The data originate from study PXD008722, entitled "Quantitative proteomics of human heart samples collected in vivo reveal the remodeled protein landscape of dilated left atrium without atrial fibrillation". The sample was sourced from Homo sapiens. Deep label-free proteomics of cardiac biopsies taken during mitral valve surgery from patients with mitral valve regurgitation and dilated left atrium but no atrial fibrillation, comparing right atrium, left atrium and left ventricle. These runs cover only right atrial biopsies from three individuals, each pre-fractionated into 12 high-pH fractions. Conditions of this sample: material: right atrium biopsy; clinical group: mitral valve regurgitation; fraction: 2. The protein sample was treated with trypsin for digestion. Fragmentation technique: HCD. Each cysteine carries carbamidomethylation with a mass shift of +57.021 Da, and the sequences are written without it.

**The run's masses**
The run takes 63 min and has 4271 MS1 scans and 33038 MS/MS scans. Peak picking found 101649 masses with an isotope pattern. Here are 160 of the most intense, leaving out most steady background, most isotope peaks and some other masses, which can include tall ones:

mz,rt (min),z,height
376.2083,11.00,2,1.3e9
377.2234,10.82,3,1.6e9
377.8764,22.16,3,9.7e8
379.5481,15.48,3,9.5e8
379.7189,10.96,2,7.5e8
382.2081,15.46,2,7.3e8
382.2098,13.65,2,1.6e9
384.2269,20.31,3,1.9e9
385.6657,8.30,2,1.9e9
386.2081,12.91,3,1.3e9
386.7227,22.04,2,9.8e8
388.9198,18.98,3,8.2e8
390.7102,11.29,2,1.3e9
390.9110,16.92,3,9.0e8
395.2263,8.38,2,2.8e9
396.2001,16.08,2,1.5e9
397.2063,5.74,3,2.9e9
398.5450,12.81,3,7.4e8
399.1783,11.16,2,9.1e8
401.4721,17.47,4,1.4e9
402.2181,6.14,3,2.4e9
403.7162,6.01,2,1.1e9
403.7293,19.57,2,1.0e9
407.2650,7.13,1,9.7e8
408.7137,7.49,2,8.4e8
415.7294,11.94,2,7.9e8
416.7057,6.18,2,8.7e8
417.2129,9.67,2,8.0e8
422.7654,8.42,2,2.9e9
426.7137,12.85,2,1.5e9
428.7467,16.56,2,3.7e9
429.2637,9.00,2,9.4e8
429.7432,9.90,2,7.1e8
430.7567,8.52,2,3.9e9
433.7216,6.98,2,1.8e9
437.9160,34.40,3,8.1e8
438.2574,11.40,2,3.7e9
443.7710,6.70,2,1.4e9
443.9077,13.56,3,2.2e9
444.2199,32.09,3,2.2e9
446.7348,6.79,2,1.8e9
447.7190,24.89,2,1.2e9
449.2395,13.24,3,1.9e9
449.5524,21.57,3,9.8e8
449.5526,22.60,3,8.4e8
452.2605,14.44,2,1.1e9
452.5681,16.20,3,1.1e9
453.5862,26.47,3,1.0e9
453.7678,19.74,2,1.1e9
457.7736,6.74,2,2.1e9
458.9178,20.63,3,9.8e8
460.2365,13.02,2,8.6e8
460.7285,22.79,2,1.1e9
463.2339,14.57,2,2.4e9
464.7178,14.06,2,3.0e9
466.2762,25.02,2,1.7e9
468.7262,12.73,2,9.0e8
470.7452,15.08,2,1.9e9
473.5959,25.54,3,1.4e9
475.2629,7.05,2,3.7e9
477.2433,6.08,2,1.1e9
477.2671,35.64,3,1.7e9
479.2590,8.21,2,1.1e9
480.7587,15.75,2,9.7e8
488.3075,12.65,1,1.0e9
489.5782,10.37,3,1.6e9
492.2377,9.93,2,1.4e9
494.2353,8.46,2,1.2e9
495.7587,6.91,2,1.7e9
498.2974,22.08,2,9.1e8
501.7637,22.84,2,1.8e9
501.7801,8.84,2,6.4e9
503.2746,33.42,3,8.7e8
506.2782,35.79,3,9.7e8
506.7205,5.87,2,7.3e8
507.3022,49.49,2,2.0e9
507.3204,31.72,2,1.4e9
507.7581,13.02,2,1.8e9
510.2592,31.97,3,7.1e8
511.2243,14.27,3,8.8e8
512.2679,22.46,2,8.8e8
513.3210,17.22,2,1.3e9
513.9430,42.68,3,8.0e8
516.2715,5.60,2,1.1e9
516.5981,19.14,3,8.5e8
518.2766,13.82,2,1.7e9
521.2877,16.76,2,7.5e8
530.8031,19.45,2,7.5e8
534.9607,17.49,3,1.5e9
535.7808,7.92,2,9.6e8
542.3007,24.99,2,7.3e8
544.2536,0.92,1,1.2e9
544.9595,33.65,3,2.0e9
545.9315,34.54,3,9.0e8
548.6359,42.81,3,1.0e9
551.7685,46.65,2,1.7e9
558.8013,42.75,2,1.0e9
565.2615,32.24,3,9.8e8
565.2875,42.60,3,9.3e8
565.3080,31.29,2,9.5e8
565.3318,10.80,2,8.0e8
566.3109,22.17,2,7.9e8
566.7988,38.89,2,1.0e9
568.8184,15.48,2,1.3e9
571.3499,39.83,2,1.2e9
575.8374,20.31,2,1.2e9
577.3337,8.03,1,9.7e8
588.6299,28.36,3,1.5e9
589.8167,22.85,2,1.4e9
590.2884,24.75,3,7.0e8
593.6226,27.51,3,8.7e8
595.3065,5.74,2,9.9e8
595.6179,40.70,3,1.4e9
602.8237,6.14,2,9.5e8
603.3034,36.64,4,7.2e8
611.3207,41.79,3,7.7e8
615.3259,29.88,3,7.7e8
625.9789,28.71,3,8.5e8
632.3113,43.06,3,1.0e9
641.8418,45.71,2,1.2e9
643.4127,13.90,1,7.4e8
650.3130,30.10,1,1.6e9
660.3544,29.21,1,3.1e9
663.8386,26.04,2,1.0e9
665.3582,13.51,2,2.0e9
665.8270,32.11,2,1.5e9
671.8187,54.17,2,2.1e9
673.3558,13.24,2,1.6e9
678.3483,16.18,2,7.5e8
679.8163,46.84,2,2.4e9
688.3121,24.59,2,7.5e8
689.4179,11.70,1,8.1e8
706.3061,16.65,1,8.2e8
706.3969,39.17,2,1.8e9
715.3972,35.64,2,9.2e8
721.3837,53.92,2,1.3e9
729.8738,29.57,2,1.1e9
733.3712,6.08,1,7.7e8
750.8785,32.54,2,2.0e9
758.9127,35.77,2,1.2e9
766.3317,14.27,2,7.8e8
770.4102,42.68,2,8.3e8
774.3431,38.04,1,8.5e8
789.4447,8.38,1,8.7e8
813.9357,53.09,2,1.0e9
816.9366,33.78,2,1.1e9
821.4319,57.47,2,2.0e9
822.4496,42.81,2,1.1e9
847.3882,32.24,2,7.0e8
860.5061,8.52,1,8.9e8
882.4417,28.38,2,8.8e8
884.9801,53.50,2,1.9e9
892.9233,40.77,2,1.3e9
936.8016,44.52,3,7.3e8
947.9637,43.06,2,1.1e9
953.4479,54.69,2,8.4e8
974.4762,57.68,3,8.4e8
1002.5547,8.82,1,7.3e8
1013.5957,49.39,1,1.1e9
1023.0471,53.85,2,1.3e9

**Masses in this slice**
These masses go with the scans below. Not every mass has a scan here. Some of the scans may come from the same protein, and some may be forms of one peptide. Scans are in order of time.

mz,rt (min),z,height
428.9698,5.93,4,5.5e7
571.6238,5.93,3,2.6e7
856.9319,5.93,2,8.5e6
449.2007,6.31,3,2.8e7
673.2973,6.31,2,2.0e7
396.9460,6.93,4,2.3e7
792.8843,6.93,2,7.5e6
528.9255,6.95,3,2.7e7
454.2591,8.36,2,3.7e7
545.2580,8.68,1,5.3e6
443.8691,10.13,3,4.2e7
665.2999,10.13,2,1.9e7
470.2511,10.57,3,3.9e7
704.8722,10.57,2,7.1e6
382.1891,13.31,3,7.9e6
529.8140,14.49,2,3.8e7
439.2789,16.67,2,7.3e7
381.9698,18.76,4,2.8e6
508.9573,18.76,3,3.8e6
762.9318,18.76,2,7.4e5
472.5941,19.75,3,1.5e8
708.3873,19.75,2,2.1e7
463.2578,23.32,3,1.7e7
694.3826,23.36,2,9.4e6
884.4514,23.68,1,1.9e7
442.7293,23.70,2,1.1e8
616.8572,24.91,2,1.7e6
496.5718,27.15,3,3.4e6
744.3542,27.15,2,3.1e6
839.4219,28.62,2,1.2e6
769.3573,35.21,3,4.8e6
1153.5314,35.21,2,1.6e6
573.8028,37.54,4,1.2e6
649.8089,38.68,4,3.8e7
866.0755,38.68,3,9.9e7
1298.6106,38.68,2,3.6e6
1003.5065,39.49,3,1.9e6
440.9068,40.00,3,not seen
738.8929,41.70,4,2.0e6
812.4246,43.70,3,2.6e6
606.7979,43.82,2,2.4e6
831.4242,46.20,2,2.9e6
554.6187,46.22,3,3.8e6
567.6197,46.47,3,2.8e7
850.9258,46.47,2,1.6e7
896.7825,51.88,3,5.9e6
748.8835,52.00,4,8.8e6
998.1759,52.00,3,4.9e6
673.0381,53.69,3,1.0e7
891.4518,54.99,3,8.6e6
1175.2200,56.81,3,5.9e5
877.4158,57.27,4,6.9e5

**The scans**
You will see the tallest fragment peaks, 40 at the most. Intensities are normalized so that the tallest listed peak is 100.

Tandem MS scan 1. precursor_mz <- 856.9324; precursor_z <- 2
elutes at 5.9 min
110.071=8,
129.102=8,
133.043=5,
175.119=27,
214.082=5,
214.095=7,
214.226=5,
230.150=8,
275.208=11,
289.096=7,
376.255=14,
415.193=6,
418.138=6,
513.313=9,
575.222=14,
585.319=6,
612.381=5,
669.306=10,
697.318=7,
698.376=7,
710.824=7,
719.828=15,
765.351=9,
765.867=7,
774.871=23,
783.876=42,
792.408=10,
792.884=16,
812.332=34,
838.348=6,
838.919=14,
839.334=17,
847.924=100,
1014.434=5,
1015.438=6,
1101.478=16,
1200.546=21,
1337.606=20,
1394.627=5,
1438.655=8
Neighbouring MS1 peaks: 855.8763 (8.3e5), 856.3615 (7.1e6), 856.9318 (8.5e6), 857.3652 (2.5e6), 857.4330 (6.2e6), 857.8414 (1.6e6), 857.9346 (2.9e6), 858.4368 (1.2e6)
Top candidate: ETSPEQRGSEVHTKK, probability 0.99
Ion assignments: 110.071 H immonium, 129.102 y1-H2O, 230.150 int TK, 275.208 y2, 376.255 y3, 513.313 y4, 585.319 y10^2+, 612.381 y5, 669.306 b12^2+, 698.376 y12^2+, 710.824 b13-H2O^2+, 719.828 b13^2+, 774.871 b14-H2O^2+, 783.876 b14^2+, 792.408 y14^2+, 847.924 p-H2O^2+, 1101.478 b10, 1200.546 b11, 1337.606 b12, 1438.655 b13

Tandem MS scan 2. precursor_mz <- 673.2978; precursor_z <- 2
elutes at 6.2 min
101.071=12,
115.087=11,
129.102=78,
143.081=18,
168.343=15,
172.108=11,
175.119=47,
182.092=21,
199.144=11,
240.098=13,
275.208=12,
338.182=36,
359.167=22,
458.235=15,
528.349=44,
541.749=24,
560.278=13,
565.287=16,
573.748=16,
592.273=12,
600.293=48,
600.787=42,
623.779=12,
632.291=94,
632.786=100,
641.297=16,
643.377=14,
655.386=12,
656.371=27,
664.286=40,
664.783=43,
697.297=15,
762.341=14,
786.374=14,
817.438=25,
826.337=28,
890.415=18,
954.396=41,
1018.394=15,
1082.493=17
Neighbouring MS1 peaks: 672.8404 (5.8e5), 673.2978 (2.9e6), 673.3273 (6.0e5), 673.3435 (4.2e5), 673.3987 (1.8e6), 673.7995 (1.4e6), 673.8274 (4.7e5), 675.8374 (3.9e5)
Top candidate: QAKQEM(+15.99)M(+15.99)EYR, probability 0.90
Ion assignments: 101.071 a1, 172.108 a2, 175.119 y1, 182.092 b2-H2O, 338.182 y2, 541.749 y8-CH4SO^2+, 573.748 y8^2+, 641.297 p-CH4SO^2+, 664.286 p-H2O^2+, 664.783 p-NH3^2+, 697.297 y5-CH4SO, 826.337 y6-CH4SO, 954.396 y7-CH4SO, 1018.394 y7, 1082.493 y8-CH4SO

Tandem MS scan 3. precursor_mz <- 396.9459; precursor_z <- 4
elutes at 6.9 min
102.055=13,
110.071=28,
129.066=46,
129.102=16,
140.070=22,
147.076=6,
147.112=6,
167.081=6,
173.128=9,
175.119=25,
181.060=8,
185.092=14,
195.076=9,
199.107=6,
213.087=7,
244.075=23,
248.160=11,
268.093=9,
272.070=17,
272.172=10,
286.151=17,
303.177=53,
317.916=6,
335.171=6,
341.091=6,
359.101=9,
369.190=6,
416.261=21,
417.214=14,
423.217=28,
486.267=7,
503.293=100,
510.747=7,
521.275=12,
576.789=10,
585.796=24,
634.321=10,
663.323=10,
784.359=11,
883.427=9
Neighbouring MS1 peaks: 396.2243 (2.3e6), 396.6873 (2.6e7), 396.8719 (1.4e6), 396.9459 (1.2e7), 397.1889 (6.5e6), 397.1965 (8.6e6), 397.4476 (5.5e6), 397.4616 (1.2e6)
Against scan 1, the neutral mass is about 128.10 Da lighter. Shifted by that mass, divided by the ion's charge: scan 1's y2 to 147.112 (y1 here), y3 to 248.160 (y2 here), y10^2+ to 521.275 (y9^2+ here), y12^2+ to 634.321 (y11^2+ here).
Top candidate: ETSPEQRGSEVHTK, probability 0.90
Ion assignments: 102.055 a1, 110.071 H immonium, 129.102 y1-H2O, 147.112 y1, 213.087 b2-H2O, 248.160 y2, 423.217 y11^3+, 521.275 y9^2+, 576.789 y10-H2O^2+, 585.796 y10^2+, 634.321 y11^2+

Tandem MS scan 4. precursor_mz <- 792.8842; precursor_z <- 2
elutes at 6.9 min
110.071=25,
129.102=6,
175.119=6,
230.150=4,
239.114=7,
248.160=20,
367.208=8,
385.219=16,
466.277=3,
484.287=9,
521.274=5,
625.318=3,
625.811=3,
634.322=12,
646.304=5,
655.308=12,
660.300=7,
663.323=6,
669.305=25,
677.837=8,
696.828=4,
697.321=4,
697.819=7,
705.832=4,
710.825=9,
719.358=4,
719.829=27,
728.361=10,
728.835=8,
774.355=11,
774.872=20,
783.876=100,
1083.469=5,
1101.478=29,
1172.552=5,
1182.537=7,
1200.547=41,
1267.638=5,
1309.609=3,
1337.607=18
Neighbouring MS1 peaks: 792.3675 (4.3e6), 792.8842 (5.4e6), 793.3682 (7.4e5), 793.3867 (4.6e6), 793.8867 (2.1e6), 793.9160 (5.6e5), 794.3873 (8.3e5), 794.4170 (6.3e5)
Same neutral mass as scan 3, at another charge and at about the same time. The peaks in common include that scan's y2, y9^2+ and y11^2+.
Top candidate: ETSPEQRGSEVHTK, probability 0.99
Ion assignments: 110.071 H immonium, 129.102 y1-H2O, 230.150 y2-H2O, 239.114 int HT, 248.160 y2, 367.208 y3-H2O, 385.219 y3, 466.277 y4-H2O, 484.287 y4, 521.274 y9^2+, 625.318 y11-H2O^2+, 625.811 y11-NH3^2+, 634.322 y11^2+, 660.300 b12-H2O^2+, 669.305 b12^2+, 677.837 y12^2+, 710.825 b13-H2O^2+, 719.358 y13-H2O^2+, 719.829 b13^2+, 728.361 y13^2+, 783.876 p-H2O^2+, 1083.469 b10-H2O, 1101.478 b10, 1172.552 a11, 1182.537 b11-H2O, 1200.547 b11, 1267.638 y11, 1309.609 a12, 1337.607 b12

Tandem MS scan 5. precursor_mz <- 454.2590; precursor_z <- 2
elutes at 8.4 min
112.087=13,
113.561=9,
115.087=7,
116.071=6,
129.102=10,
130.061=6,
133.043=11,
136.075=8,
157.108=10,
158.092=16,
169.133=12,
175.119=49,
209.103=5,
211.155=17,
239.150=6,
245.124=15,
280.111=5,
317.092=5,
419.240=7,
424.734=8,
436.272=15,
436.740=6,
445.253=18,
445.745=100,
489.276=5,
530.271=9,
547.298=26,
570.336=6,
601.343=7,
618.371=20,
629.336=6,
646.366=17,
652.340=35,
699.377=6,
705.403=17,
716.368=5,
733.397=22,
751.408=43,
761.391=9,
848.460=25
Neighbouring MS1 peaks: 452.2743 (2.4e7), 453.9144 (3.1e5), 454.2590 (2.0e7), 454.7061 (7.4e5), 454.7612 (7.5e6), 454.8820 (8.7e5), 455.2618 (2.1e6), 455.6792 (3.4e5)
Top candidate: RVYQVSR, probability 0.99
Ion assignments: 112.087 R-NH3 immonium, 136.075 Y immonium, 157.108 y1-H2O, 158.092 y1-NH3, 175.119 y1, 239.150 b2-NH3, 245.124 y2-NH3, 419.240 b3, 445.253 p-H2O^2+, 445.745 p-NH3^2+, 489.276 y4, 530.271 b4-NH3, 547.298 b4, 618.371 a5, 629.336 b5-NH3, 646.366 b5, 652.340 y5, 705.403 a6, 716.368 b6-NH3, 733.397 b6, 751.408 y6

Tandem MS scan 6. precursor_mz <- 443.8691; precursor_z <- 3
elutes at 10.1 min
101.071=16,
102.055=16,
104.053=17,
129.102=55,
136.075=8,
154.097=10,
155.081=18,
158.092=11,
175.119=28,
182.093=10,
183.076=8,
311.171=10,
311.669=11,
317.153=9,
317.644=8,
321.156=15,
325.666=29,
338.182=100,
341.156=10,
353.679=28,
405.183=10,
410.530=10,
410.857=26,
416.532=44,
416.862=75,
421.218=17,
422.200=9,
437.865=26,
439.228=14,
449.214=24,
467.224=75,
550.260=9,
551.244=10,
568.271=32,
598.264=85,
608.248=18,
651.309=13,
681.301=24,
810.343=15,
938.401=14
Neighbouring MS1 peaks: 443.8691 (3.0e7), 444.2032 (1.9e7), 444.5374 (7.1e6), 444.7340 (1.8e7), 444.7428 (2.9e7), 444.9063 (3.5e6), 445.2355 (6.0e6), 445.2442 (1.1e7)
Top candidate: QAKQEM(+15.99)MEYR, probability 0.90
Ion assignments: 101.071 a1, 102.055 E immonium, 104.053 M immonium, 136.075 Y immonium, 158.092 y1-NH3, 175.119 y1, 182.093 b2-H2O, 183.076 b2-NH3, 311.171 b3-NH3, 321.156 y2-NH3, 338.182 y2, 437.865 p-H2O^3+, 439.228 b4-NH3, 449.214 y3-H2O, 467.224 y3, 568.271 b5-NH3, 598.264 y4, 681.301 y5-CH4SO, 810.343 y6-CH4SO, 938.401 y7-CH4SO

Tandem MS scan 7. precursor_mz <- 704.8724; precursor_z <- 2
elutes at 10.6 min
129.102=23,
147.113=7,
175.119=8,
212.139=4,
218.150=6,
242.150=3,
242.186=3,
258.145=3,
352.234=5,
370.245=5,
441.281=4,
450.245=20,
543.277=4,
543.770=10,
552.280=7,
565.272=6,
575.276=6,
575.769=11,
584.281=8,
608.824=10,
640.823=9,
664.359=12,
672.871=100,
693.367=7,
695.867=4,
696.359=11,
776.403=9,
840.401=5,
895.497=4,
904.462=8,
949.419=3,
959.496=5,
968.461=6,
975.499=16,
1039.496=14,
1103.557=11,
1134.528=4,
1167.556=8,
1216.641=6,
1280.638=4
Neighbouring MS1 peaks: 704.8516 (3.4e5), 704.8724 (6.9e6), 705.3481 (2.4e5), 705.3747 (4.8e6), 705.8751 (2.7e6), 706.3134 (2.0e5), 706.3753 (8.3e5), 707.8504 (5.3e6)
Top candidate: KLQAQM(+15.99)KDFQR, probability 0.99
Ion assignments: 175.119 y1, 242.186 b2, 352.234 b3-H2O, 370.245 b3, 441.281 b4, 450.245 y3, 552.280 y9-CH4SO^2+, 565.272 y4, 575.276 y9-H2O^2+, 575.769 y9-NH3^2+, 584.281 y9^2+, 608.824 y10-CH4SO^2+, 640.823 y10^2+, 672.871 p-CH4SO^2+, 693.367 y5, 695.867 p-H2O^2+, 696.359 p-NH3^2+, 776.403 y6-CH4SO, 840.401 y6, 895.497 b8-CH4SO, 904.462 y7-CH4SO, 959.496 b8, 968.461 y7, 975.499 y8-CH4SO, 1039.496 y8, 1103.557 y9-CH4SO, 1167.556 y9, 1216.641 y10-CH4SO, 1280.638 y10

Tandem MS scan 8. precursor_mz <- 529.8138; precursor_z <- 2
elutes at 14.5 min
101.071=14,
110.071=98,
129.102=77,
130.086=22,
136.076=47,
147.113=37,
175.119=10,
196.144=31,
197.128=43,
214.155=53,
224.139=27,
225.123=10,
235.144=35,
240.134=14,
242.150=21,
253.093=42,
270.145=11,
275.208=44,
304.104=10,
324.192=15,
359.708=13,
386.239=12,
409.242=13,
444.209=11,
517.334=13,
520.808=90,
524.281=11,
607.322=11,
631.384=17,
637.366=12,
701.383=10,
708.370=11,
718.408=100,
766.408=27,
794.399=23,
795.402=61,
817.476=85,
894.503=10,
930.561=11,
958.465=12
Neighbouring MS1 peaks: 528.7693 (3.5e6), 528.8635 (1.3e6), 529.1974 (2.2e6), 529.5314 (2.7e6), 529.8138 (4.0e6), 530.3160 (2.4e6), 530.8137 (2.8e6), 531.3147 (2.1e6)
Top candidate: QLVSNLEKK, probability 0.99
Ion assignments: 101.071 a1, 129.102 y1-H2O, 130.086 y1-NH3, 147.113 y1, 214.155 a2, 224.139 b2-H2O, 225.123 b2-NH3, 242.150 b2, 275.208 y2, 324.192 b3-NH3, 359.708 y6^2+, 386.239 y3-H2O, 409.242 y7^2+, 444.209 int SNLE, 517.334 y4, 520.808 p-H2O^2+, 524.281 b5-H2O, 637.366 b6-H2O, 701.383 y6-NH3, 718.408 y6, 766.408 b7-H2O, 817.476 y7, 894.503 b8-H2O, 930.561 y8

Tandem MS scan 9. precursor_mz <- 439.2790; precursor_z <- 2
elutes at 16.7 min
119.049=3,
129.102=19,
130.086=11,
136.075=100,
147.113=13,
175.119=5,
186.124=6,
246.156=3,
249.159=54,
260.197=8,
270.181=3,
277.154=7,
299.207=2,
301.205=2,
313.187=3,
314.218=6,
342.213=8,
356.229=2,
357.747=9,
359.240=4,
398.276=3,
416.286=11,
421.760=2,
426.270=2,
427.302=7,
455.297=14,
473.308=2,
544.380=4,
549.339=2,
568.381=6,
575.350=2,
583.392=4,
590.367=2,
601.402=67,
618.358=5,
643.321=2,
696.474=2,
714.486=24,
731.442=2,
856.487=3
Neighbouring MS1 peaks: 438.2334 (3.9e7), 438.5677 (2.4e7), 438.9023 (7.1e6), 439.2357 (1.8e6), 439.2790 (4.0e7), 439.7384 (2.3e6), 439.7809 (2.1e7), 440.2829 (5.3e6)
Top candidate: YLGKGVLK, probability 0.99
Ion assignments: 129.102 y1-H2O, 130.086 y1-NH3, 136.075 Y immonium, 147.113 y1, 186.124 int GK, 249.159 a2, 260.197 y2, 270.181 int GVL, 277.154 b2, 299.207 int LGK, 301.205 y6^2+, 342.213 int GKGV, 356.229 int LGKG, 357.747 y7^2+, 398.276 y4-H2O, 416.286 y4, 544.380 y5, 590.367 a6, 601.402 y6, 618.358 b6, 714.486 y7, 731.442 b7

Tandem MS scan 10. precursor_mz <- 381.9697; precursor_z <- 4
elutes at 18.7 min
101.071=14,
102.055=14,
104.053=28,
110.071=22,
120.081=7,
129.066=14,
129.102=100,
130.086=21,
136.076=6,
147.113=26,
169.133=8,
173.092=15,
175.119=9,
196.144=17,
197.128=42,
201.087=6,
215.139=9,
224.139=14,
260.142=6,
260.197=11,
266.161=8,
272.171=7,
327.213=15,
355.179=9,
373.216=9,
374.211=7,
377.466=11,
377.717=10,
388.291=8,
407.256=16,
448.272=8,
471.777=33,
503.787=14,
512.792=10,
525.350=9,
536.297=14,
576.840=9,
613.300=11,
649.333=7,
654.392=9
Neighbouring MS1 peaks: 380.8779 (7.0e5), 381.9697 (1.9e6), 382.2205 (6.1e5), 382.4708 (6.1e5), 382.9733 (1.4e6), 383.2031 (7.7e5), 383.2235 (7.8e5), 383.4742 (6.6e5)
Top candidate: QIMKEIQEHKIK, probability 0.99
Ion assignments: 101.071 a1, 102.055 E immonium, 104.053 M immonium, 110.071 H immonium, 129.102 y1-H2O, 130.086 y1-NH3, 147.113 y1, 224.139 b2-H2O, 260.197 y2, 355.179 b3-H2O, 377.466 p-H2O^4+, 377.717 p-NH3^4+, 388.291 y3, 448.272 y7^2+, 503.787 y8-H2O^2+, 512.792 y8^2+, 525.350 y4, 576.840 y9^2+, 613.300 b5-NH3, 654.392 y5

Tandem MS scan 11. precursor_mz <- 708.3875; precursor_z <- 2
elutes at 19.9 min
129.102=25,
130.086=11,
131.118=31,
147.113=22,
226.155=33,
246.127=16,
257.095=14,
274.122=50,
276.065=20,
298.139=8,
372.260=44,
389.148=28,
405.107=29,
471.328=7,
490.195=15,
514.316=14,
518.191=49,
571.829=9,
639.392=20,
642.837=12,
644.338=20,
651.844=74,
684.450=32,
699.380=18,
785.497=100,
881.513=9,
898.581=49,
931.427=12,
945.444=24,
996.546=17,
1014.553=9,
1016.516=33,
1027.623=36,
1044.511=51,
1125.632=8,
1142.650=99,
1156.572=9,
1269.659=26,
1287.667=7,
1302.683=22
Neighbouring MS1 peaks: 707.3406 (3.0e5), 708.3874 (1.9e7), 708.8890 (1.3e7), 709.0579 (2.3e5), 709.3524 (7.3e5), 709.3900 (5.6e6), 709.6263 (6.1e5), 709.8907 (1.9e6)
Top candidate: ICDEITGRVPKK, probability 0.99
Ion assignments: 129.102 y1-H2O, 130.086 y1-NH3, 147.113 y1, 226.155 int PK, 246.127 a2, 274.122 b2, 276.065 int CD, 372.260 y3, 389.148 b3, 405.107 int CDE, 471.328 y4, 490.195 a4, 514.316 y9^2+, 518.191 b4, 571.829 y10^2+, 642.837 y11-H2O^2+, 651.844 y11^2+, 684.450 y6, 699.380 p-H2O^2+, 785.497 y7, 898.581 y8, 945.444 b8, 1016.516 a9, 1027.623 y9, 1044.511 b9, 1125.632 y10-NH3, 1142.650 y10, 1269.659 b11, 1302.683 y11

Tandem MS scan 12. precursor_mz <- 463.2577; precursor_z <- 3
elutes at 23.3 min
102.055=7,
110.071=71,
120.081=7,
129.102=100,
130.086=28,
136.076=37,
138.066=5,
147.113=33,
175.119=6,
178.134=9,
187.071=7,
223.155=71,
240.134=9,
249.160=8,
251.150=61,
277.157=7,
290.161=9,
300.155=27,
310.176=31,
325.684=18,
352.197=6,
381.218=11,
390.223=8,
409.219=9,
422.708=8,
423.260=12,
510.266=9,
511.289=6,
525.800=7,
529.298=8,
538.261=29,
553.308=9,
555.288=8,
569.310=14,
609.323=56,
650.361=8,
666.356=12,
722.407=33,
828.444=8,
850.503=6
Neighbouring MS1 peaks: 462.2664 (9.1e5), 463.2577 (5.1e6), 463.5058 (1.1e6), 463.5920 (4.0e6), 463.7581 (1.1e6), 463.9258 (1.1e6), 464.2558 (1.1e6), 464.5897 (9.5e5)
Top candidate: HITGEKLGELYK, probability 0.99
Ion assignments: 102.055 E immonium, 110.071 H immonium, 129.102 y1-H2O, 130.086 y1-NH3, 136.076 Y immonium, 147.113 y1, 187.071 int GE, 223.155 a2, 251.150 b2, 300.155 int LGE, 310.176 y2, 352.197 b3, 381.218 b7-H2O^2+, 390.223 b7^2+, 409.219 b4, 423.260 y3, 510.266 a5, 538.261 b5, 569.310 y10^2+, 609.323 y5, 666.356 b6, 722.407 y6, 850.503 y7

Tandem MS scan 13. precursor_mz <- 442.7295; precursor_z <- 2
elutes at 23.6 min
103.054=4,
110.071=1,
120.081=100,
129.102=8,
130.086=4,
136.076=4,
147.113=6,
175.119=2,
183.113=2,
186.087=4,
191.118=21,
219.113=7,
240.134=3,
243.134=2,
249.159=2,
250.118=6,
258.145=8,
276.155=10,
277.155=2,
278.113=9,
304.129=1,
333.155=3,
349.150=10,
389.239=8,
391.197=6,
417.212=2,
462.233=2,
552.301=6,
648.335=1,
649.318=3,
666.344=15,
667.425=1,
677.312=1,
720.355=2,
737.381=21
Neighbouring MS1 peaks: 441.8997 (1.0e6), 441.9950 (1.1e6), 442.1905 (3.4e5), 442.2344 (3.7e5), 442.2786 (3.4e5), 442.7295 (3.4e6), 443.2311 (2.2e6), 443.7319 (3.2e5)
Top candidate: FANYIEK, probability 0.99
Ion assignments: 120.081 F immonium, 129.102 y1-H2O, 130.086 y1-NH3, 136.076 Y immonium, 147.113 y1, 186.087 int AN, 191.118 a2, 219.113 b2, 243.134 int IE, 249.159 int YI-CO, 250.118 int NY-CO, 258.145 y2-H2O, 276.155 y2, 277.155 int YI, 278.113 int NY, 333.155 b3, 349.150 int ANY, 389.239 y3, 391.197 int NYI, 462.233 int ANYI, 552.301 y4, 648.335 y5-H2O, 649.318 y5-NH3, 666.344 y5, 720.355 y6-NH3, 737.381 y6

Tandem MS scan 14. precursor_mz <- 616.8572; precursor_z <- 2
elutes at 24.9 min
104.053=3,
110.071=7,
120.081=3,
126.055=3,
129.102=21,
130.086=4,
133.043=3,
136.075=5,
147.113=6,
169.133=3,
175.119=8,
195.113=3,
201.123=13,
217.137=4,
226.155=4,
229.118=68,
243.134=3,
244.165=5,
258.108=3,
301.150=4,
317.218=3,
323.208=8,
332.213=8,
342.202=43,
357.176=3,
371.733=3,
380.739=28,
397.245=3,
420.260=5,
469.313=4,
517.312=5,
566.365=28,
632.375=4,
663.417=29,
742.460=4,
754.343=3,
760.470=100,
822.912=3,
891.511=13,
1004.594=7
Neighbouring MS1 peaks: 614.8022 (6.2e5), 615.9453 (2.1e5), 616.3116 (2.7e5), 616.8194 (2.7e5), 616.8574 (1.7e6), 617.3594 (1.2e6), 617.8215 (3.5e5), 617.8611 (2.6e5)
Top candidate: VEIMPPPPKPK, probability 0.99
Ion assignments: 104.053 M immonium, 129.102 y1-H2O, 130.086 y1-NH3, 147.113 y1, 195.113 int PP, 201.123 a2, 226.155 y2-H2O, 229.118 b2, 243.134 int EI, 244.165 y2, 323.208 int PPK, 332.213 y6^2+, 342.202 b3, 380.739 y7^2+, 420.260 int PPPK, 469.313 y4, 517.312 int PPPPK, 566.365 y5, 663.417 y6, 760.470 y7, 891.511 y8, 1004.594 y9

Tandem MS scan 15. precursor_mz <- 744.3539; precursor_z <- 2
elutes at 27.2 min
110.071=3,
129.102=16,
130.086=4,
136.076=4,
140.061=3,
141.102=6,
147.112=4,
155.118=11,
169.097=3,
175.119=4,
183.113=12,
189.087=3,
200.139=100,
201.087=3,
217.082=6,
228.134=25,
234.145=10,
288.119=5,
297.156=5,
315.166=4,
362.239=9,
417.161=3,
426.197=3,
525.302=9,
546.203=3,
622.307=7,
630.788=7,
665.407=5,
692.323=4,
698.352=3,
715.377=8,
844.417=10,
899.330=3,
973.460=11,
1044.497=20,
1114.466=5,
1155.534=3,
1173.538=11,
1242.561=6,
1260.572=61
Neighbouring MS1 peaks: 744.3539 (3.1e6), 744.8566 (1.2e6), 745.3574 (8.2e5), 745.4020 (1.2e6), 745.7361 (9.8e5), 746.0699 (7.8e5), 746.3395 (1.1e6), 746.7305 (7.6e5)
Top candidate: NISEAEEW(+3.99)YKSK, probability 0.90
Ion assignments: 129.102 y1-H2O, 130.086 y1-NH3, 136.076 Y immonium, 147.112 y1, 189.087 int SE-CO, 200.139 a2, 201.087 int EA, 217.082 int SE, 228.134 b2, 234.145 y2, 288.119 int SEA, 297.156 b3-H2O, 315.166 b3, 362.239 y3, 417.161 int SEAE, 426.197 b4-H2O, 525.302 y4, 630.788 y10^2+, 698.352 y5-NH3, 715.377 y5, 844.417 y6, 973.460 y7, 1044.497 y8, 1155.534 y9-H2O, 1173.538 y9, 1242.561 y10-H2O, 1260.572 y10

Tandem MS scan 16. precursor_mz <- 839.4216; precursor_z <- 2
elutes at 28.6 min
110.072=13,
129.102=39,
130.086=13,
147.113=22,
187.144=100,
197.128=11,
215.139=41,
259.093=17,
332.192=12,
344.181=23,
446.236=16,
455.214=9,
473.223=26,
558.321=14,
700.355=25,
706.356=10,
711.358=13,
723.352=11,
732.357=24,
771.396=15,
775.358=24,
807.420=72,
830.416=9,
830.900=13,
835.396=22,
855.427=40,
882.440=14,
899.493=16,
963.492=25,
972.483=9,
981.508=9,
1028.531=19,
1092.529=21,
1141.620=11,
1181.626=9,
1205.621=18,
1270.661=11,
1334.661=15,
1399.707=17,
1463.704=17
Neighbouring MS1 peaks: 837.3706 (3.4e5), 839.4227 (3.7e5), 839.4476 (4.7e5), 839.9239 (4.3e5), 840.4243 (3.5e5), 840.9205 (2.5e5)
Top candidate: TIEELEKEM(+15.99)LNGQK, probability 0.99
Ion assignments: 129.102 y1-H2O, 130.086 y1-NH3, 147.113 y1, 187.144 a2, 197.128 b2-H2O, 215.139 b2, 259.093 int EE, 332.192 y3, 344.181 b3, 446.236 y4, 455.214 b4-H2O, 473.223 b4, 700.355 y12-CH4SO^2+, 706.356 y6, 723.352 y12-H2O^2+, 732.357 y12^2+, 771.396 y7-CH4SO, 807.420 p-CH4SO^2+, 830.416 p-H2O^2+, 830.900 p-NH3^2+, 835.396 y7, 899.493 y8-CH4SO, 963.492 y8, 972.483 b8, 1028.531 y9-CH4SO, 1092.529 y9, 1141.620 y10-CH4SO, 1205.621 y10, 1270.661 y11-CH4SO, 1334.661 y11, 1399.707 y12-CH4SO, 1463.704 y12
Likely also present: NILDRQDPPSVVVTSHQAPGEKK (3+), giving 558.321 y5, 855.427 b7, 981.508 y9, 1181.626 y11

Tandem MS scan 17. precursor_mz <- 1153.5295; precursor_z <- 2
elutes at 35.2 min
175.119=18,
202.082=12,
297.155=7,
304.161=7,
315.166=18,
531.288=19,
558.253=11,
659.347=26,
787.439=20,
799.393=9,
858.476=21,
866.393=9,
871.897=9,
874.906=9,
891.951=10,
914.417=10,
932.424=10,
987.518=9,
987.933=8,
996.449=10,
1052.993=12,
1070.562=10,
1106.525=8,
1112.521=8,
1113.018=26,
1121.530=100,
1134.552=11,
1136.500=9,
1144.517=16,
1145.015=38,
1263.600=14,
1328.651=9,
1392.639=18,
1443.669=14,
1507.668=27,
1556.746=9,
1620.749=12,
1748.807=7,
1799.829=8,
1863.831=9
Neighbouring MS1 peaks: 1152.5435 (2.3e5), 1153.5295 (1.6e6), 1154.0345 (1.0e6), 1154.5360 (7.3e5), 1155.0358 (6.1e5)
Top candidate: NSLQDQLDEEM(+15.99)EAKQNLER, probability 0.99
Ion assignments: 175.119 y1, 202.082 b2, 297.155 b3-H2O, 304.161 y2, 315.166 b3, 531.288 y4, 558.253 b5, 659.347 y5, 787.439 y6, 799.393 b7, 858.476 y7, 866.393 y14-NH3^2+, 874.906 y14^2+, 914.417 b8, 932.424 y15^2+, 987.518 y8, 987.933 y16-NH3^2+, 996.449 y16^2+, 1052.993 y17^2+, 1070.562 y9-CH4SO, 1121.530 p-CH4SO^2+, 1134.552 y9, 1144.517 p-H2O^2+, 1145.015 p-NH3^2+, 1263.600 y10, 1392.639 y11, 1443.669 y12-CH4SO, 1507.668 y12, 1556.746 y13-CH4SO, 1620.749 y13, 1748.807 y14, 1799.829 y15-CH4SO, 1863.831 y15

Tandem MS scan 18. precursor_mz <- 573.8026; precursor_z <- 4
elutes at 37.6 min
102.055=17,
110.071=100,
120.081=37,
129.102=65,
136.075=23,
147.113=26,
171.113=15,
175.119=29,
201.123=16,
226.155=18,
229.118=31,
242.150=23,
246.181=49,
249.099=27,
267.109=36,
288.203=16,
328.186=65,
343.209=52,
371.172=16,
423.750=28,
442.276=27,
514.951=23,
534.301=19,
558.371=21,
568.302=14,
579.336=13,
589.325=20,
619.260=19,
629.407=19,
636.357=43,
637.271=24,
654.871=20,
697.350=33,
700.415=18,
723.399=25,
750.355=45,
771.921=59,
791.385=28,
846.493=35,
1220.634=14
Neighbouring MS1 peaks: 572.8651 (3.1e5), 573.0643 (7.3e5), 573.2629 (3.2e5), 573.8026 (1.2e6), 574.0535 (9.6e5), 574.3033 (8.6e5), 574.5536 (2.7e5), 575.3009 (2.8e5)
Top candidate: (+42.01)-SHPSWLPPKSTGEPLGHVPAR, probability 0.99
Ion assignments: 102.055 a1, 110.071 H immonium, 171.113 int LG, 175.119 y1, 226.155 int PK, 249.099 b2-H2O, 267.109 b2, 343.209 y3, 371.172 int PSW, 423.750 y8^2+, 442.276 y4, 514.951 y15^3+, 579.336 y5, 619.260 b5-H2O, 636.357 y6, 637.271 b5, 723.399 y14^2+, 750.355 b6, 771.921 y15^2+, 846.493 y8, 1220.634 y12

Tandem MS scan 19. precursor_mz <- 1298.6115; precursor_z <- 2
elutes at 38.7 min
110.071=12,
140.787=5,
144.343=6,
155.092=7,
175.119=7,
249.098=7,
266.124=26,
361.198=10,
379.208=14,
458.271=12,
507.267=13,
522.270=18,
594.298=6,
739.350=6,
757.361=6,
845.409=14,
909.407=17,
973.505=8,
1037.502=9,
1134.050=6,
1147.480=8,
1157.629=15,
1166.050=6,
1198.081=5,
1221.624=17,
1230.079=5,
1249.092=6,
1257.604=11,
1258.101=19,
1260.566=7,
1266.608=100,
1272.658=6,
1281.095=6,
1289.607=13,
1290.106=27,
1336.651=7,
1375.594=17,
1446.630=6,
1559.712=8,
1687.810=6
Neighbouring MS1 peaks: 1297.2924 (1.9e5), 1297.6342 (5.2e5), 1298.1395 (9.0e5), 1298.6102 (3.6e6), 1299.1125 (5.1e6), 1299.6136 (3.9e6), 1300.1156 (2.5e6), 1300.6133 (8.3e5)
Top candidate: HQIQSYTCEIDALKGTNDSLM(+15.99)R, probability 0.99
Ion assignments: 110.071 H immonium, 175.119 y1, 249.098 b2-NH3, 266.124 b2, 361.198 b3-H2O, 379.208 b3, 458.271 y4-CH4SO, 507.267 b4, 522.270 y4, 594.298 b5, 739.350 b6-H2O, 757.361 b6, 845.409 y8-CH4SO, 909.407 y8, 973.505 y9-CH4SO, 1037.502 y9, 1134.050 y20-CH4SO^2+, 1147.480 b9, 1157.629 y11-CH4SO, 1166.050 y20^2+, 1198.081 y21-CH4SO^2+, 1221.624 y11, 1230.079 y21^2+, 1260.566 b10, 1266.608 p-CH4SO^2+, 1272.658 y12-CH4SO, 1289.607 p-H2O^2+, 1290.106 p-NH3^2+, 1336.651 y12, 1375.594 b11, 1446.630 b12, 1559.712 b13, 1687.810 b14

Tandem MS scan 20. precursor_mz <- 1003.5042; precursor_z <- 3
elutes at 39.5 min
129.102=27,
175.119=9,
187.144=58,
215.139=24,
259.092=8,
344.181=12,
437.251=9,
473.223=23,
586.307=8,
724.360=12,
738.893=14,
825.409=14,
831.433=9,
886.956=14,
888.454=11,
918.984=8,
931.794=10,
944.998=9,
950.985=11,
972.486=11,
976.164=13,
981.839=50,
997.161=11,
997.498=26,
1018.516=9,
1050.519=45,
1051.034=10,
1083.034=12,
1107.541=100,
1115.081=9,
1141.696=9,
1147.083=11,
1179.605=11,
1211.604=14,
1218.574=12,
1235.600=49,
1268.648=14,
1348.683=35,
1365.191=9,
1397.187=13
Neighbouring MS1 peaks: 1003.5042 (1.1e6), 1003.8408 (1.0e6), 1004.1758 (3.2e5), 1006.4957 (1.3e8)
Top candidate: TIEELEKEM(+15.99)LNGQKLQGPQTSAEVYR via the M+1 peak, probability 0.99
Ion assignments: 175.119 y1, 187.144 a2, 215.139 b2, 259.092 int EE, 344.181 b3, 437.251 y3, 473.223 b4, 586.307 b5, 724.360 y6, 738.893 y13^2+, 825.409 y7, 831.433 y15^2+, 886.956 b15^2+, 888.454 y16^2+, 931.794 y24^3+, 944.998 y17^2+, 950.985 b16^2+, 972.486 b8, 981.839 p-CH4SO^3+, 997.161 p-H2O^3+, 997.498 p-NH3^3+, 1018.516 y18^2+, 1050.519 y9, 1051.034 y19-CH4SO^2+, 1083.034 y19^2+, 1107.541 y10, 1115.081 y20-CH4SO^2+, 1147.083 y20^2+, 1179.605 y21-CH4SO^2+, 1211.604 y21^2+, 1218.574 y11-NH3, 1235.600 y11, 1348.683 y12, 1365.191 y24-CH4SO^2+, 1397.187 y24^2+

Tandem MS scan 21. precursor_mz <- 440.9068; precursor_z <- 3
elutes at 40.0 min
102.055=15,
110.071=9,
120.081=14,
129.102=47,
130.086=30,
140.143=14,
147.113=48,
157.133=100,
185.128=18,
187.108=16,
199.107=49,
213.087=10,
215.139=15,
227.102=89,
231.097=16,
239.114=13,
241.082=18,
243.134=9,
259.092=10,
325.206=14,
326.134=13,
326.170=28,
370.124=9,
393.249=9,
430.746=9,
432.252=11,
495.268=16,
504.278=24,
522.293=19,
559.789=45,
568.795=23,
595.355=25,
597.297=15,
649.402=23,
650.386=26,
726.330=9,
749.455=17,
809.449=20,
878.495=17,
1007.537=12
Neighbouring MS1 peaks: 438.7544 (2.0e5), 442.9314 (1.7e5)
Top candidate: ALEEEVKEFVK, probability 0.99
Ion assignments: 102.055 E immonium, 120.081 F immonium, 129.102 y1-H2O, 130.086 y1-NH3, 147.113 y1, 157.133 a2, 185.128 b2, 215.139 int LE-CO, 231.097 int EE-CO, 241.082 int EE-H2O, 243.134 int LE, 259.092 int EE, 393.249 y3, 430.746 y7-H2O^2+, 495.268 y8-H2O^2+, 504.278 y8^2+, 522.293 y4, 559.789 y9-H2O^2+, 568.795 y9^2+, 650.386 y5, 749.455 y6, 878.495 y7, 1007.537 y8

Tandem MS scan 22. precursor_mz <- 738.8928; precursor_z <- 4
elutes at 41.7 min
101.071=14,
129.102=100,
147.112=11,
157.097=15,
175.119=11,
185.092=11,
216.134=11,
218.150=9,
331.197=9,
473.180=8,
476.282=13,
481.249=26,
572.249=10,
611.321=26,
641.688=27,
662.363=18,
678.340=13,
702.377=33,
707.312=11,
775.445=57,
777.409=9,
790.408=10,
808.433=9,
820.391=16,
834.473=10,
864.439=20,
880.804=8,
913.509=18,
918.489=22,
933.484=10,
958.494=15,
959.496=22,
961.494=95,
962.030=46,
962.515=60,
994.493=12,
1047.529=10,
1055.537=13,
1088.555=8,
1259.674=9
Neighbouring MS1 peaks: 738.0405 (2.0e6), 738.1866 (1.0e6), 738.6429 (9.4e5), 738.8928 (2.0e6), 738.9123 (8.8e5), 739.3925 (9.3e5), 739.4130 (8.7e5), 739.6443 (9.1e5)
Top candidate: SPQCVLESKPPLATSGPLKPSVSDTSIR via the M+1 peak, probability 0.90
Ion assignments: 101.071 Q immonium, 157.097 a2, 175.119 y1, 185.092 b2, 473.180 b4, 476.282 y4, 481.249 y9^2+, 572.249 b5, 641.688 y19^3+, 678.340 y6, 777.409 y7, 808.433 y16^2+, 864.439 y8, 913.509 y18^2+, 961.494 y9, 962.030 y19^2+

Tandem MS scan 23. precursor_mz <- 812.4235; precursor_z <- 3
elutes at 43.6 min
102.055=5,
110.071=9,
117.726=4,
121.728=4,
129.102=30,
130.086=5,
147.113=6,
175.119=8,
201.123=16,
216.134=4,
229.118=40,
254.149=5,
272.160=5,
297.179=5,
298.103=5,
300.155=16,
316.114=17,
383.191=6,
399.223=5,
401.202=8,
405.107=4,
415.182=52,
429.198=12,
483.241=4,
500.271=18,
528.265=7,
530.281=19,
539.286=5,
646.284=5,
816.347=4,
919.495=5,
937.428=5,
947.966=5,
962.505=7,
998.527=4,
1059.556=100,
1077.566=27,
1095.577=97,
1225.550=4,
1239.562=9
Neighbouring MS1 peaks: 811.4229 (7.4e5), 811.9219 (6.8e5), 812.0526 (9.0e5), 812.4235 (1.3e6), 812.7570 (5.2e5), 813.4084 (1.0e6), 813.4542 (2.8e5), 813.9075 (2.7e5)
Top candidate: no reliable match

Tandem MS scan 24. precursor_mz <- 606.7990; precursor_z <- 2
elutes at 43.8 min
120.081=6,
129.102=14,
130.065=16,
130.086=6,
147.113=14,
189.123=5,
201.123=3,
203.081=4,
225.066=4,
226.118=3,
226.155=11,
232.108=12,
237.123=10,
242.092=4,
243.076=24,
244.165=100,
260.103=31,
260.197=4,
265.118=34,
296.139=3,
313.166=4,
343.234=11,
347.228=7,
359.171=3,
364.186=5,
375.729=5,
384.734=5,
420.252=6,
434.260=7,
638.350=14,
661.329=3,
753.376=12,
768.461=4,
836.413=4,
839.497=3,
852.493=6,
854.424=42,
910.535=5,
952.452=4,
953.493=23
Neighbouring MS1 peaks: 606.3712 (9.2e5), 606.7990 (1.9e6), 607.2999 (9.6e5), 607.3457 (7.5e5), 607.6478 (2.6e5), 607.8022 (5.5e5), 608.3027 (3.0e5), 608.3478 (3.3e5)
Top candidate: GW(+15.99)VTDGFSSLK, probability 0.75
Ion assignments: 120.081 F immonium, 129.102 y1-H2O, 130.086 y1-NH3, 147.113 y1, 232.108 a2, 242.092 b2-H2O, 260.103 b2, 260.197 y2, 347.228 y3, 359.171 b3, 434.260 y4, 638.350 y6, 753.376 y7, 836.413 y8-H2O, 854.424 y8, 953.493 y9

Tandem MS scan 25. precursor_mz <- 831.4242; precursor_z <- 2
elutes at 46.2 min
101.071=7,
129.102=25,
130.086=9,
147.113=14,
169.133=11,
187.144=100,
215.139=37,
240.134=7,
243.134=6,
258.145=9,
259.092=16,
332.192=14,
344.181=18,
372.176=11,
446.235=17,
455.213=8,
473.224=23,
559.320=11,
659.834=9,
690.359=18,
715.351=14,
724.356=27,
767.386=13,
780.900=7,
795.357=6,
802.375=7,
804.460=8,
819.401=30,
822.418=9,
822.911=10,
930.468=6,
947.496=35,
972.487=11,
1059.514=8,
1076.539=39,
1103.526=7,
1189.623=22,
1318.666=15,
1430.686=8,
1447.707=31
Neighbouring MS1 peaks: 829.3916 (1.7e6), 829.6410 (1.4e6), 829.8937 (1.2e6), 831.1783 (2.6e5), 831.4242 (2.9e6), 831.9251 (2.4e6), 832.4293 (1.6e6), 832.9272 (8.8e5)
Against scan 16, the neutral mass is about 15.99 Da lighter. Shared peaks include scan 16's b2, b3, b4, b8, y1, y3 and y4. Shifted by that mass: that scan's y6 to 690.359, y7 to 819.401, y8 to 947.496, y9 to 1076.539, y10 to 1189.623.
Top candidate: TIEELEKEMLNGQK, probability 0.99
Ion assignments: 101.071 Q immonium, 129.102 y1-H2O, 130.086 y1-NH3, 147.113 y1, 187.144 a2, 215.139 b2, 243.134 int IE, 258.145 y2-NH3, 259.092 int EE, 332.192 y3, 344.181 b3, 372.176 int IEE, 446.235 y4, 455.213 b4-H2O, 473.224 b4, 559.320 y5, 659.834 y11^2+, 690.359 y6, 715.351 b6, 724.356 y12^2+, 780.900 y13^2+, 802.375 y7-NH3, 819.401 y7, 822.418 p-H2O^2+, 822.911 p-NH3^2+, 930.468 y8-NH3, 947.496 y8, 972.487 b8, 1059.514 y9-NH3, 1076.539 y9, 1103.526 b9, 1189.623 y10, 1318.666 y11, 1430.686 y12-NH3, 1447.707 y12

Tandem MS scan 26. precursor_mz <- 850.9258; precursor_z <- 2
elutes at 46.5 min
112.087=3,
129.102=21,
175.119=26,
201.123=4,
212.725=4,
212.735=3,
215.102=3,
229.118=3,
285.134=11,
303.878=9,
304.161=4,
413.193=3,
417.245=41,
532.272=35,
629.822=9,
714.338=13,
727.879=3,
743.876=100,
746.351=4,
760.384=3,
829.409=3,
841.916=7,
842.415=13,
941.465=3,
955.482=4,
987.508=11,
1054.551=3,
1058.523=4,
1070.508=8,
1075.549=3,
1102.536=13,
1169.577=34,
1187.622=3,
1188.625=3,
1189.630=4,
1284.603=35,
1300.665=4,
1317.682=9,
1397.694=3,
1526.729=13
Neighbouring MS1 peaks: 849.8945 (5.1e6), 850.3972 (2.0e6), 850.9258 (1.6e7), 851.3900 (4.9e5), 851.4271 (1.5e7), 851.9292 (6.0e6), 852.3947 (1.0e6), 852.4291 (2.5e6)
Top candidate: VDVERDNLLDDLQ(+0.98)R, probability 0.99
Ion assignments: 112.087 R-NH3 immonium, 175.119 y1, 201.123 int VE-CO, 215.102 b2, 229.118 int VE, 304.161 y2, 417.245 y3, 532.272 y4, 629.822 y10^2+, 714.338 b6, 743.876 y12^2+, 760.384 y6, 841.916 p-H2O^2+, 842.415 p-NH3^2+, 941.465 b8, 987.508 y8, 1054.551 b9, 1102.536 y9, 1169.577 b10, 1284.603 b11, 1397.694 b12, 1526.729 b13

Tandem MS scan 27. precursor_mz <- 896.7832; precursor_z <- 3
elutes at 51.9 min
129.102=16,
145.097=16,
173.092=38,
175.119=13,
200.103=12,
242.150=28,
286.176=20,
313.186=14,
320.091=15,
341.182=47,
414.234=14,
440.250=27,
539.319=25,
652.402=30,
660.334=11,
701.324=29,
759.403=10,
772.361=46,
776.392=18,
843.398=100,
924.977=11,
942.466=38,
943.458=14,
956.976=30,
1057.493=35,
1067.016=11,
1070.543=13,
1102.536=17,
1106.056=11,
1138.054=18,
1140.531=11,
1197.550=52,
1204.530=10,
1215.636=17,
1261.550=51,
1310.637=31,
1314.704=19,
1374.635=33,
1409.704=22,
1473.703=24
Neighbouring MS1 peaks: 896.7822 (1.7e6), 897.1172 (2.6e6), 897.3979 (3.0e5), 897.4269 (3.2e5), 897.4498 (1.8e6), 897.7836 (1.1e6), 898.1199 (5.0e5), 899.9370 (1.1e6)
Top candidate: TAIQAAGYPDKVVIGM(+15.99)DVAASEFYR, probability 0.99
Ion assignments: 145.097 a2, 173.092 b2, 175.119 y1, 200.103 int QA, 242.150 int IQ, 286.176 b3, 313.186 int AIQ, 320.091 int GM(+15.99)D, 341.182 int PDK, 414.234 b4, 440.250 int PDKV, 539.319 int PDKVV, 652.402 int PDKVVI, 701.324 y5, 772.361 y6, 776.392 b8, 843.398 y7, 924.977 y17-CH4SO^2+, 942.466 y8, 956.976 y17^2+, 1057.493 y9, 1067.016 y19^2+, 1106.056 y21-CH4SO^2+, 1138.054 y21^2+, 1140.531 y10-CH4SO, 1197.550 y11-CH4SO, 1204.530 y10, 1215.636 b12, 1261.550 y11, 1310.637 y12-CH4SO, 1314.704 b13, 1374.635 y12, 1409.704 y13-CH4SO, 1473.703 y13

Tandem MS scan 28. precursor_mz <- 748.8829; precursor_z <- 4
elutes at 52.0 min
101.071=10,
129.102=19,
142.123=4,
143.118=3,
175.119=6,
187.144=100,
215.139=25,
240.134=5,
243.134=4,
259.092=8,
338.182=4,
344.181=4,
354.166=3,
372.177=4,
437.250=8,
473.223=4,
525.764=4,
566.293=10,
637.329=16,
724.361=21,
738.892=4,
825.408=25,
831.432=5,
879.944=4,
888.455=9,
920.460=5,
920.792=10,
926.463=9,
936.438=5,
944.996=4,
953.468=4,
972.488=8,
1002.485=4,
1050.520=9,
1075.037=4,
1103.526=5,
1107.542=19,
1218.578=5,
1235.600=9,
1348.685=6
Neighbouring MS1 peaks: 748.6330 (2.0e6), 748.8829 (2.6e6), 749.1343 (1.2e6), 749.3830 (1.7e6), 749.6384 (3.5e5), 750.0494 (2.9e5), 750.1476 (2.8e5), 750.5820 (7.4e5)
Top candidate: TIEELEKEMLNGQKLQGPQTSAEVYR via the M+1 peak, probability 0.99
Ion assignments: 101.071 Q immonium, 175.119 y1, 187.144 a2, 215.139 b2, 243.134 int IE, 259.092 int EE, 338.182 y2, 344.181 b3, 354.166 int IEE-H2O, 372.177 int IEE, 437.250 y3, 473.223 b4, 525.764 y9^2+, 566.293 y4, 637.329 y5, 724.361 y6, 738.892 y13^2+, 825.408 y7, 831.432 y15^2+, 879.944 y16-NH3^2+, 888.455 y16^2+, 926.463 y24^3+, 936.438 y8-NH3, 944.996 y17^2+, 953.468 y8, 972.488 b8, 1050.520 y9, 1075.037 y19^2+, 1103.526 b9, 1107.542 y10, 1218.578 y11-NH3, 1235.600 y11, 1348.685 y12

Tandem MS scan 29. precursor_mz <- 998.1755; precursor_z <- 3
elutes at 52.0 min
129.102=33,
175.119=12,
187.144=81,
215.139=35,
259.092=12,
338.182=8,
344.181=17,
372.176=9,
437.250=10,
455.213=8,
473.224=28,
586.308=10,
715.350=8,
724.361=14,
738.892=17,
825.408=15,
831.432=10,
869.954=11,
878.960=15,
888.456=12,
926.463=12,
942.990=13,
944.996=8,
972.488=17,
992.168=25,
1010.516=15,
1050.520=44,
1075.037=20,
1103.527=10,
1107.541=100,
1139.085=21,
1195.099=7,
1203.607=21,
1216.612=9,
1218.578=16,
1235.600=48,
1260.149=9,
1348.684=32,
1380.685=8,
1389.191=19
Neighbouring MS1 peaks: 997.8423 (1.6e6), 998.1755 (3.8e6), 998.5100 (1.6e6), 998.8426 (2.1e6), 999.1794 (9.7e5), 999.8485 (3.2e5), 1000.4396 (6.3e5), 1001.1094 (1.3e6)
Top candidate: TIEELEKEMLNGQKLQGPQTSAEVYR via the M+1 peak, probability 0.99
Ion assignments: 175.119 y1, 187.144 a2, 215.139 b2, 259.092 int EE, 338.182 y2, 344.181 b3, 372.176 int IEE, 437.250 y3, 455.213 b4-H2O, 473.224 b4, 586.308 b5, 715.350 b6, 724.361 y6, 738.892 y13^2+, 825.408 y7, 831.432 y15^2+, 869.954 b15-H2O^2+, 878.960 b15^2+, 888.456 y16^2+, 926.463 y24^3+, 942.990 b16^2+, 944.996 y17^2+, 972.488 b8, 992.168 p-NH3^3+, 1010.516 y18^2+, 1050.520 y9, 1075.037 y19^2+, 1103.527 b9, 1107.541 y10, 1139.085 y20^2+, 1195.099 y21-NH3^2+, 1203.607 y21^2+, 1216.612 b10, 1218.578 y11-NH3, 1235.600 y11, 1260.149 y22^2+, 1348.684 y12, 1380.685 y24-NH3^2+, 1389.191 y24^2+

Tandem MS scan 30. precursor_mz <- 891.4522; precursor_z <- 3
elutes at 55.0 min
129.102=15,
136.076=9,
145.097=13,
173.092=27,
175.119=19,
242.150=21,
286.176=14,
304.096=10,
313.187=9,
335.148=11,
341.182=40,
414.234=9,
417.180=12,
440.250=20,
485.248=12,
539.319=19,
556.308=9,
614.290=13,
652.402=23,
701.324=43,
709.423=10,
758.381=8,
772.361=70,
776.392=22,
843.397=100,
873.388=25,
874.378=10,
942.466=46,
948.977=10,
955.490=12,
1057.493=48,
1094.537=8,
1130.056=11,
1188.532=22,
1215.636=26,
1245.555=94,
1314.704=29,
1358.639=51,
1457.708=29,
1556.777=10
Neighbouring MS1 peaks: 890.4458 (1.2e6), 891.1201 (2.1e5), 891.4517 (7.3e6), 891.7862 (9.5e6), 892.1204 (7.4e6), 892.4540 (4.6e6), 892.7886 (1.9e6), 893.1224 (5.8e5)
Against scan 27, this peptide measures about 15.99 Da lighter. The peaks in common include that scan's b12, b13, y1, y5, y6, y7, y8 and y9. Moved by the same mass, divided by the ion's charge: that scan's y10 to 1188.532, y11 to 1245.555, y12 to 1358.639, y13 to 1457.708, y17^2+ to 948.977.
Top candidate: TAIQAAGYPDKVVIGMDVAASEFYR, probability 0.99
Ion assignments: 136.076 Y immonium, 145.097 a2, 173.092 b2, 175.119 y1, 242.150 int IQ, 286.176 b3, 304.096 int GMD, 313.187 int AIQ, 341.182 int PDK, 414.234 b4, 417.180 int IGMD, 440.250 int PDKV, 485.248 y3, 539.319 int PDKVV, 556.308 b6, 614.290 y4, 652.402 int PDKVVI, 701.324 y5, 758.381 b8-H2O, 772.361 y6, 776.392 b8, 843.397 y7, 942.466 y8, 948.977 y17^2+, 1057.493 y9, 1130.056 y21^2+, 1188.532 y10, 1215.636 b12, 1245.555 y11, 1314.704 b13, 1358.639 y12, 1457.708 y13, 1556.777 y14

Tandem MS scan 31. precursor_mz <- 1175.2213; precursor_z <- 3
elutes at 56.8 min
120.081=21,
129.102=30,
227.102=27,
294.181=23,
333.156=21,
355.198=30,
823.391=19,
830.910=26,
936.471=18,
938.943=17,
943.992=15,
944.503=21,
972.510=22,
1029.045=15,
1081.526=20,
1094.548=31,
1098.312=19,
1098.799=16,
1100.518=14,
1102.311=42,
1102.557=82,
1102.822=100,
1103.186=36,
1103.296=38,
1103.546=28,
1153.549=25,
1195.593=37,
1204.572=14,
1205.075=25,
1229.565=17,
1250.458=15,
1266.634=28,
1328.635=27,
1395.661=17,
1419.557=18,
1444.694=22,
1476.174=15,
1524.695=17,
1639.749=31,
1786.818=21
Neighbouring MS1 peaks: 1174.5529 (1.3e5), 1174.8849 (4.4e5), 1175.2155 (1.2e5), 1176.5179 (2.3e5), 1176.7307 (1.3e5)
Top candidate: TDPEKGEIEDYRLLTDILGIEDYN(+0.98)GDM(+15.99)DFK via the M+2 peak, probability 0.35; else TDPEKGEIEDYRLLTDILGIEDYNGDM(+15.99)DFK via the M+3 peak, probability 0.10
Ion assignments (first sequence): 120.081 F immonium, 129.102 y1-H2O, 294.181 y2, 1204.572 y20^2+, 1205.075 y20^2+ 13C, 1250.458 y10, 1476.174 y25^2+

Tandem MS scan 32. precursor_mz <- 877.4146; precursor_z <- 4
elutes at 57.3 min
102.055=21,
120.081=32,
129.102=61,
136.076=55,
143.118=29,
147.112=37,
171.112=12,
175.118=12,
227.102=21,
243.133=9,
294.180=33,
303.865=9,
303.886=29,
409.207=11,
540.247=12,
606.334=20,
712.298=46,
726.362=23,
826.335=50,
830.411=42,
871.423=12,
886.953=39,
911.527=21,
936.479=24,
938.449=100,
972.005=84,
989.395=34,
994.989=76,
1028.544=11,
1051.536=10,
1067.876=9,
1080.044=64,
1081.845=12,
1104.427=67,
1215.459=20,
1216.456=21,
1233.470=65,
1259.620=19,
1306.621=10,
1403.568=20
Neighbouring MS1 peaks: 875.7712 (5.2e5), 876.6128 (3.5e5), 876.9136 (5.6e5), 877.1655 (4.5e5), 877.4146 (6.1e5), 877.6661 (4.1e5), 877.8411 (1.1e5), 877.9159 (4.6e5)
Top candidate: TDPEKGEIEDYRLLTDILGIEDYNGDMDFK via the M+2 peak, probability 0.90
Ion assignments: 102.055 E immonium, 120.081 F immonium, 129.102 y1-H2O, 136.076 Y immonium, 143.118 int LG-CO, 147.112 y1, 171.112 int LG, 227.102 int PE, 243.133 int EI, 294.180 y2, 409.207 y3, 540.247 y4, 712.298 y6, 826.335 y7, 830.411 b14^2+, 938.449 b16^2+, 989.395 y8, 994.989 b17^2+, 1051.536 b18^2+, 1080.044 b19^2+, 1104.427 y9, 1215.459 y10-H2O, 1216.456 y10-H2O 13C, 1233.470 y10, 1403.568 y12

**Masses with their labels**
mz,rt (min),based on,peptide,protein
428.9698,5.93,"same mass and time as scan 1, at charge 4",ETSPEQRGSEVHTKK,DES
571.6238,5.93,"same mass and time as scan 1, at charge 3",ETSPEQRGSEVHTKK,DES
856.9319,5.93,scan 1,ETSPEQRGSEVHTKK,DES
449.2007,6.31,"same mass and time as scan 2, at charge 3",QAKQEM(+15.99)M(+15.99)EYR,DES
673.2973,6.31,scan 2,QAKQEM(+15.99)M(+15.99)EYR,DES
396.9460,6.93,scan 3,ETSPEQRGSEVHTK,DES
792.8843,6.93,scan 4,ETSPEQRGSEVHTK,DES
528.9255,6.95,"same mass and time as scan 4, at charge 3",ETSPEQRGSEVHTK,DES
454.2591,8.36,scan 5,RVYQVSR,DES
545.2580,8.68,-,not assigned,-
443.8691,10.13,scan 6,QAKQEM(+15.99)MEYR,DES
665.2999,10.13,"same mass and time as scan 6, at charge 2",QAKQEM(+15.99)MEYR,DES
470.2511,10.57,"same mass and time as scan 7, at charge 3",KLQAQM(+15.99)KDFQR,MYH11
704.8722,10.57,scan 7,KLQAQM(+15.99)KDFQR,MYH11
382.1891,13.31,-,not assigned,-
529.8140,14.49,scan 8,QLVSNLEKK,MYH11
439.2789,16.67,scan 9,YLGKGVLK,ENO3 (or a close relative)
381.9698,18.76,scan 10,QIMKEIQEHKIK,SEPTIN7
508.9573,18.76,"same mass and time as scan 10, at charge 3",QIMKEIQEHKIK,SEPTIN7
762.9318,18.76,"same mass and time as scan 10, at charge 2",QIMKEIQEHKIK,SEPTIN7
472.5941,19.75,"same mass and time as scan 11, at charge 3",ICDEITGRVPKK,GPD1L
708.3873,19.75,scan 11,ICDEITGRVPKK,GPD1L
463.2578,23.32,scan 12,HITGEKLGELYK,ENO3
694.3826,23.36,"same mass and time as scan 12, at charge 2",HITGEKLGELYK,ENO3
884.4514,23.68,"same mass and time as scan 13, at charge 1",FANYIEK,DES
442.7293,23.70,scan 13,FANYIEK,DES
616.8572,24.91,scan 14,VEIMPPPPKPK,DBT
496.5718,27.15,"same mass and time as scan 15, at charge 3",NISEAEEW(+3.99)YKSK,DES
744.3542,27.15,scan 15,NISEAEEW(+3.99)YKSK,DES
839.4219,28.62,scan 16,TIEELEKEM(+15.99)LNGQK,GPD1L
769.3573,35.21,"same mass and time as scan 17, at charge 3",NSLQDQLDEEM(+15.99)EAKQNLER,MYH11
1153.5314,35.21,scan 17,NSLQDQLDEEM(+15.99)EAKQNLER,MYH11
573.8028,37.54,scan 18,(+42.01)-SHPSWLPPKSTGEPLGHVPAR,LPP
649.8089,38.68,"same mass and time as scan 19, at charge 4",HQIQSYTCEIDALKGTNDSLM(+15.99)R,DES
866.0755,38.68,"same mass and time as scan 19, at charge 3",HQIQSYTCEIDALKGTNDSLM(+15.99)R,DES
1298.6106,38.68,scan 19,HQIQSYTCEIDALKGTNDSLM(+15.99)R,DES
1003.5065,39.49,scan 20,TIEELEKEM(+15.99)LNGQKLQGPQTSAEVYR via the M+1 peak,GPD1L
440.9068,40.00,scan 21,ALEEEVKEFVK,ARHGAP25
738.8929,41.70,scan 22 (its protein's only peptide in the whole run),SPQCVLESKPPLATSGPLKPSVSDTSIR via the M+1 peak,PDZD2 (rests on one peptide)
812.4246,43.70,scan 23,not assigned,-
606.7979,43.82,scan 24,GW(+15.99)VTDGFSSLK (uncertain),"APOC3, if the peptide is right"
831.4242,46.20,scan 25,TIEELEKEMLNGQK,GPD1L
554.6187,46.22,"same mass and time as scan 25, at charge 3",TIEELEKEMLNGQK,GPD1L
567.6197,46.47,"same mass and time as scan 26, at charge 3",VDVERDNLLDDLQ(+0.98)R,DES
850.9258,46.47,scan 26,VDVERDNLLDDLQ(+0.98)R,DES
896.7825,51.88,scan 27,TAIQAAGYPDKVVIGM(+15.99)DVAASEFYR,ENO3
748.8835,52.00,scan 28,TIEELEKEMLNGQKLQGPQTSAEVYR via the M+1 peak,GPD1L
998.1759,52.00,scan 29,TIEELEKEMLNGQKLQGPQTSAEVYR via the M+1 peak,GPD1L
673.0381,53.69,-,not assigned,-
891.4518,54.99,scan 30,TAIQAAGYPDKVVIGMDVAASEFYR,ENO3
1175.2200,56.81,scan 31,TDPEKGEIEDYRLLTDILGIEDYN(+0.98)GDM(+15.99)DFK via the M+2 peak (only a guess),"PNPT1, if the peptide is right"
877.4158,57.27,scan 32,TDPEKGEIEDYRLLTDILGIEDYNGDMDFK via the M+2 peak,PNPT1

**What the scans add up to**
- Scans 1, 2, 3, 4, 5, 6, 13, 15, 19 and 26: 8 peptides of Desmin (DES, P17661). These scans cover residues 52-58, 119-125, 176-189, 288-299, 316-347 and 430-444 of its 470 residues.
- Scans 7, 8 and 17: 3 peptides of Myosin-11 (MYH11, P35749). These scans cover residues 1346-1364, 1441-1449 and 1649-1659 of its 1972 residues.
- Scans 9, 12, 27 and 30: 3 peptides of Beta-enolase (ENO3, P13929). These scans cover residues 57-64, 229-253 and 270-281 of its 434 residues. 1 of the peptides could also come from a close relative.
- Scans 11, 16, 20, 25, 28 and 29: 3 peptides of Glycerol-3-phosphate dehydrogenase 1-like protein (GPD1L, Q8N335). These scans cover residues 103-114 and 285-310 of its 351 residues.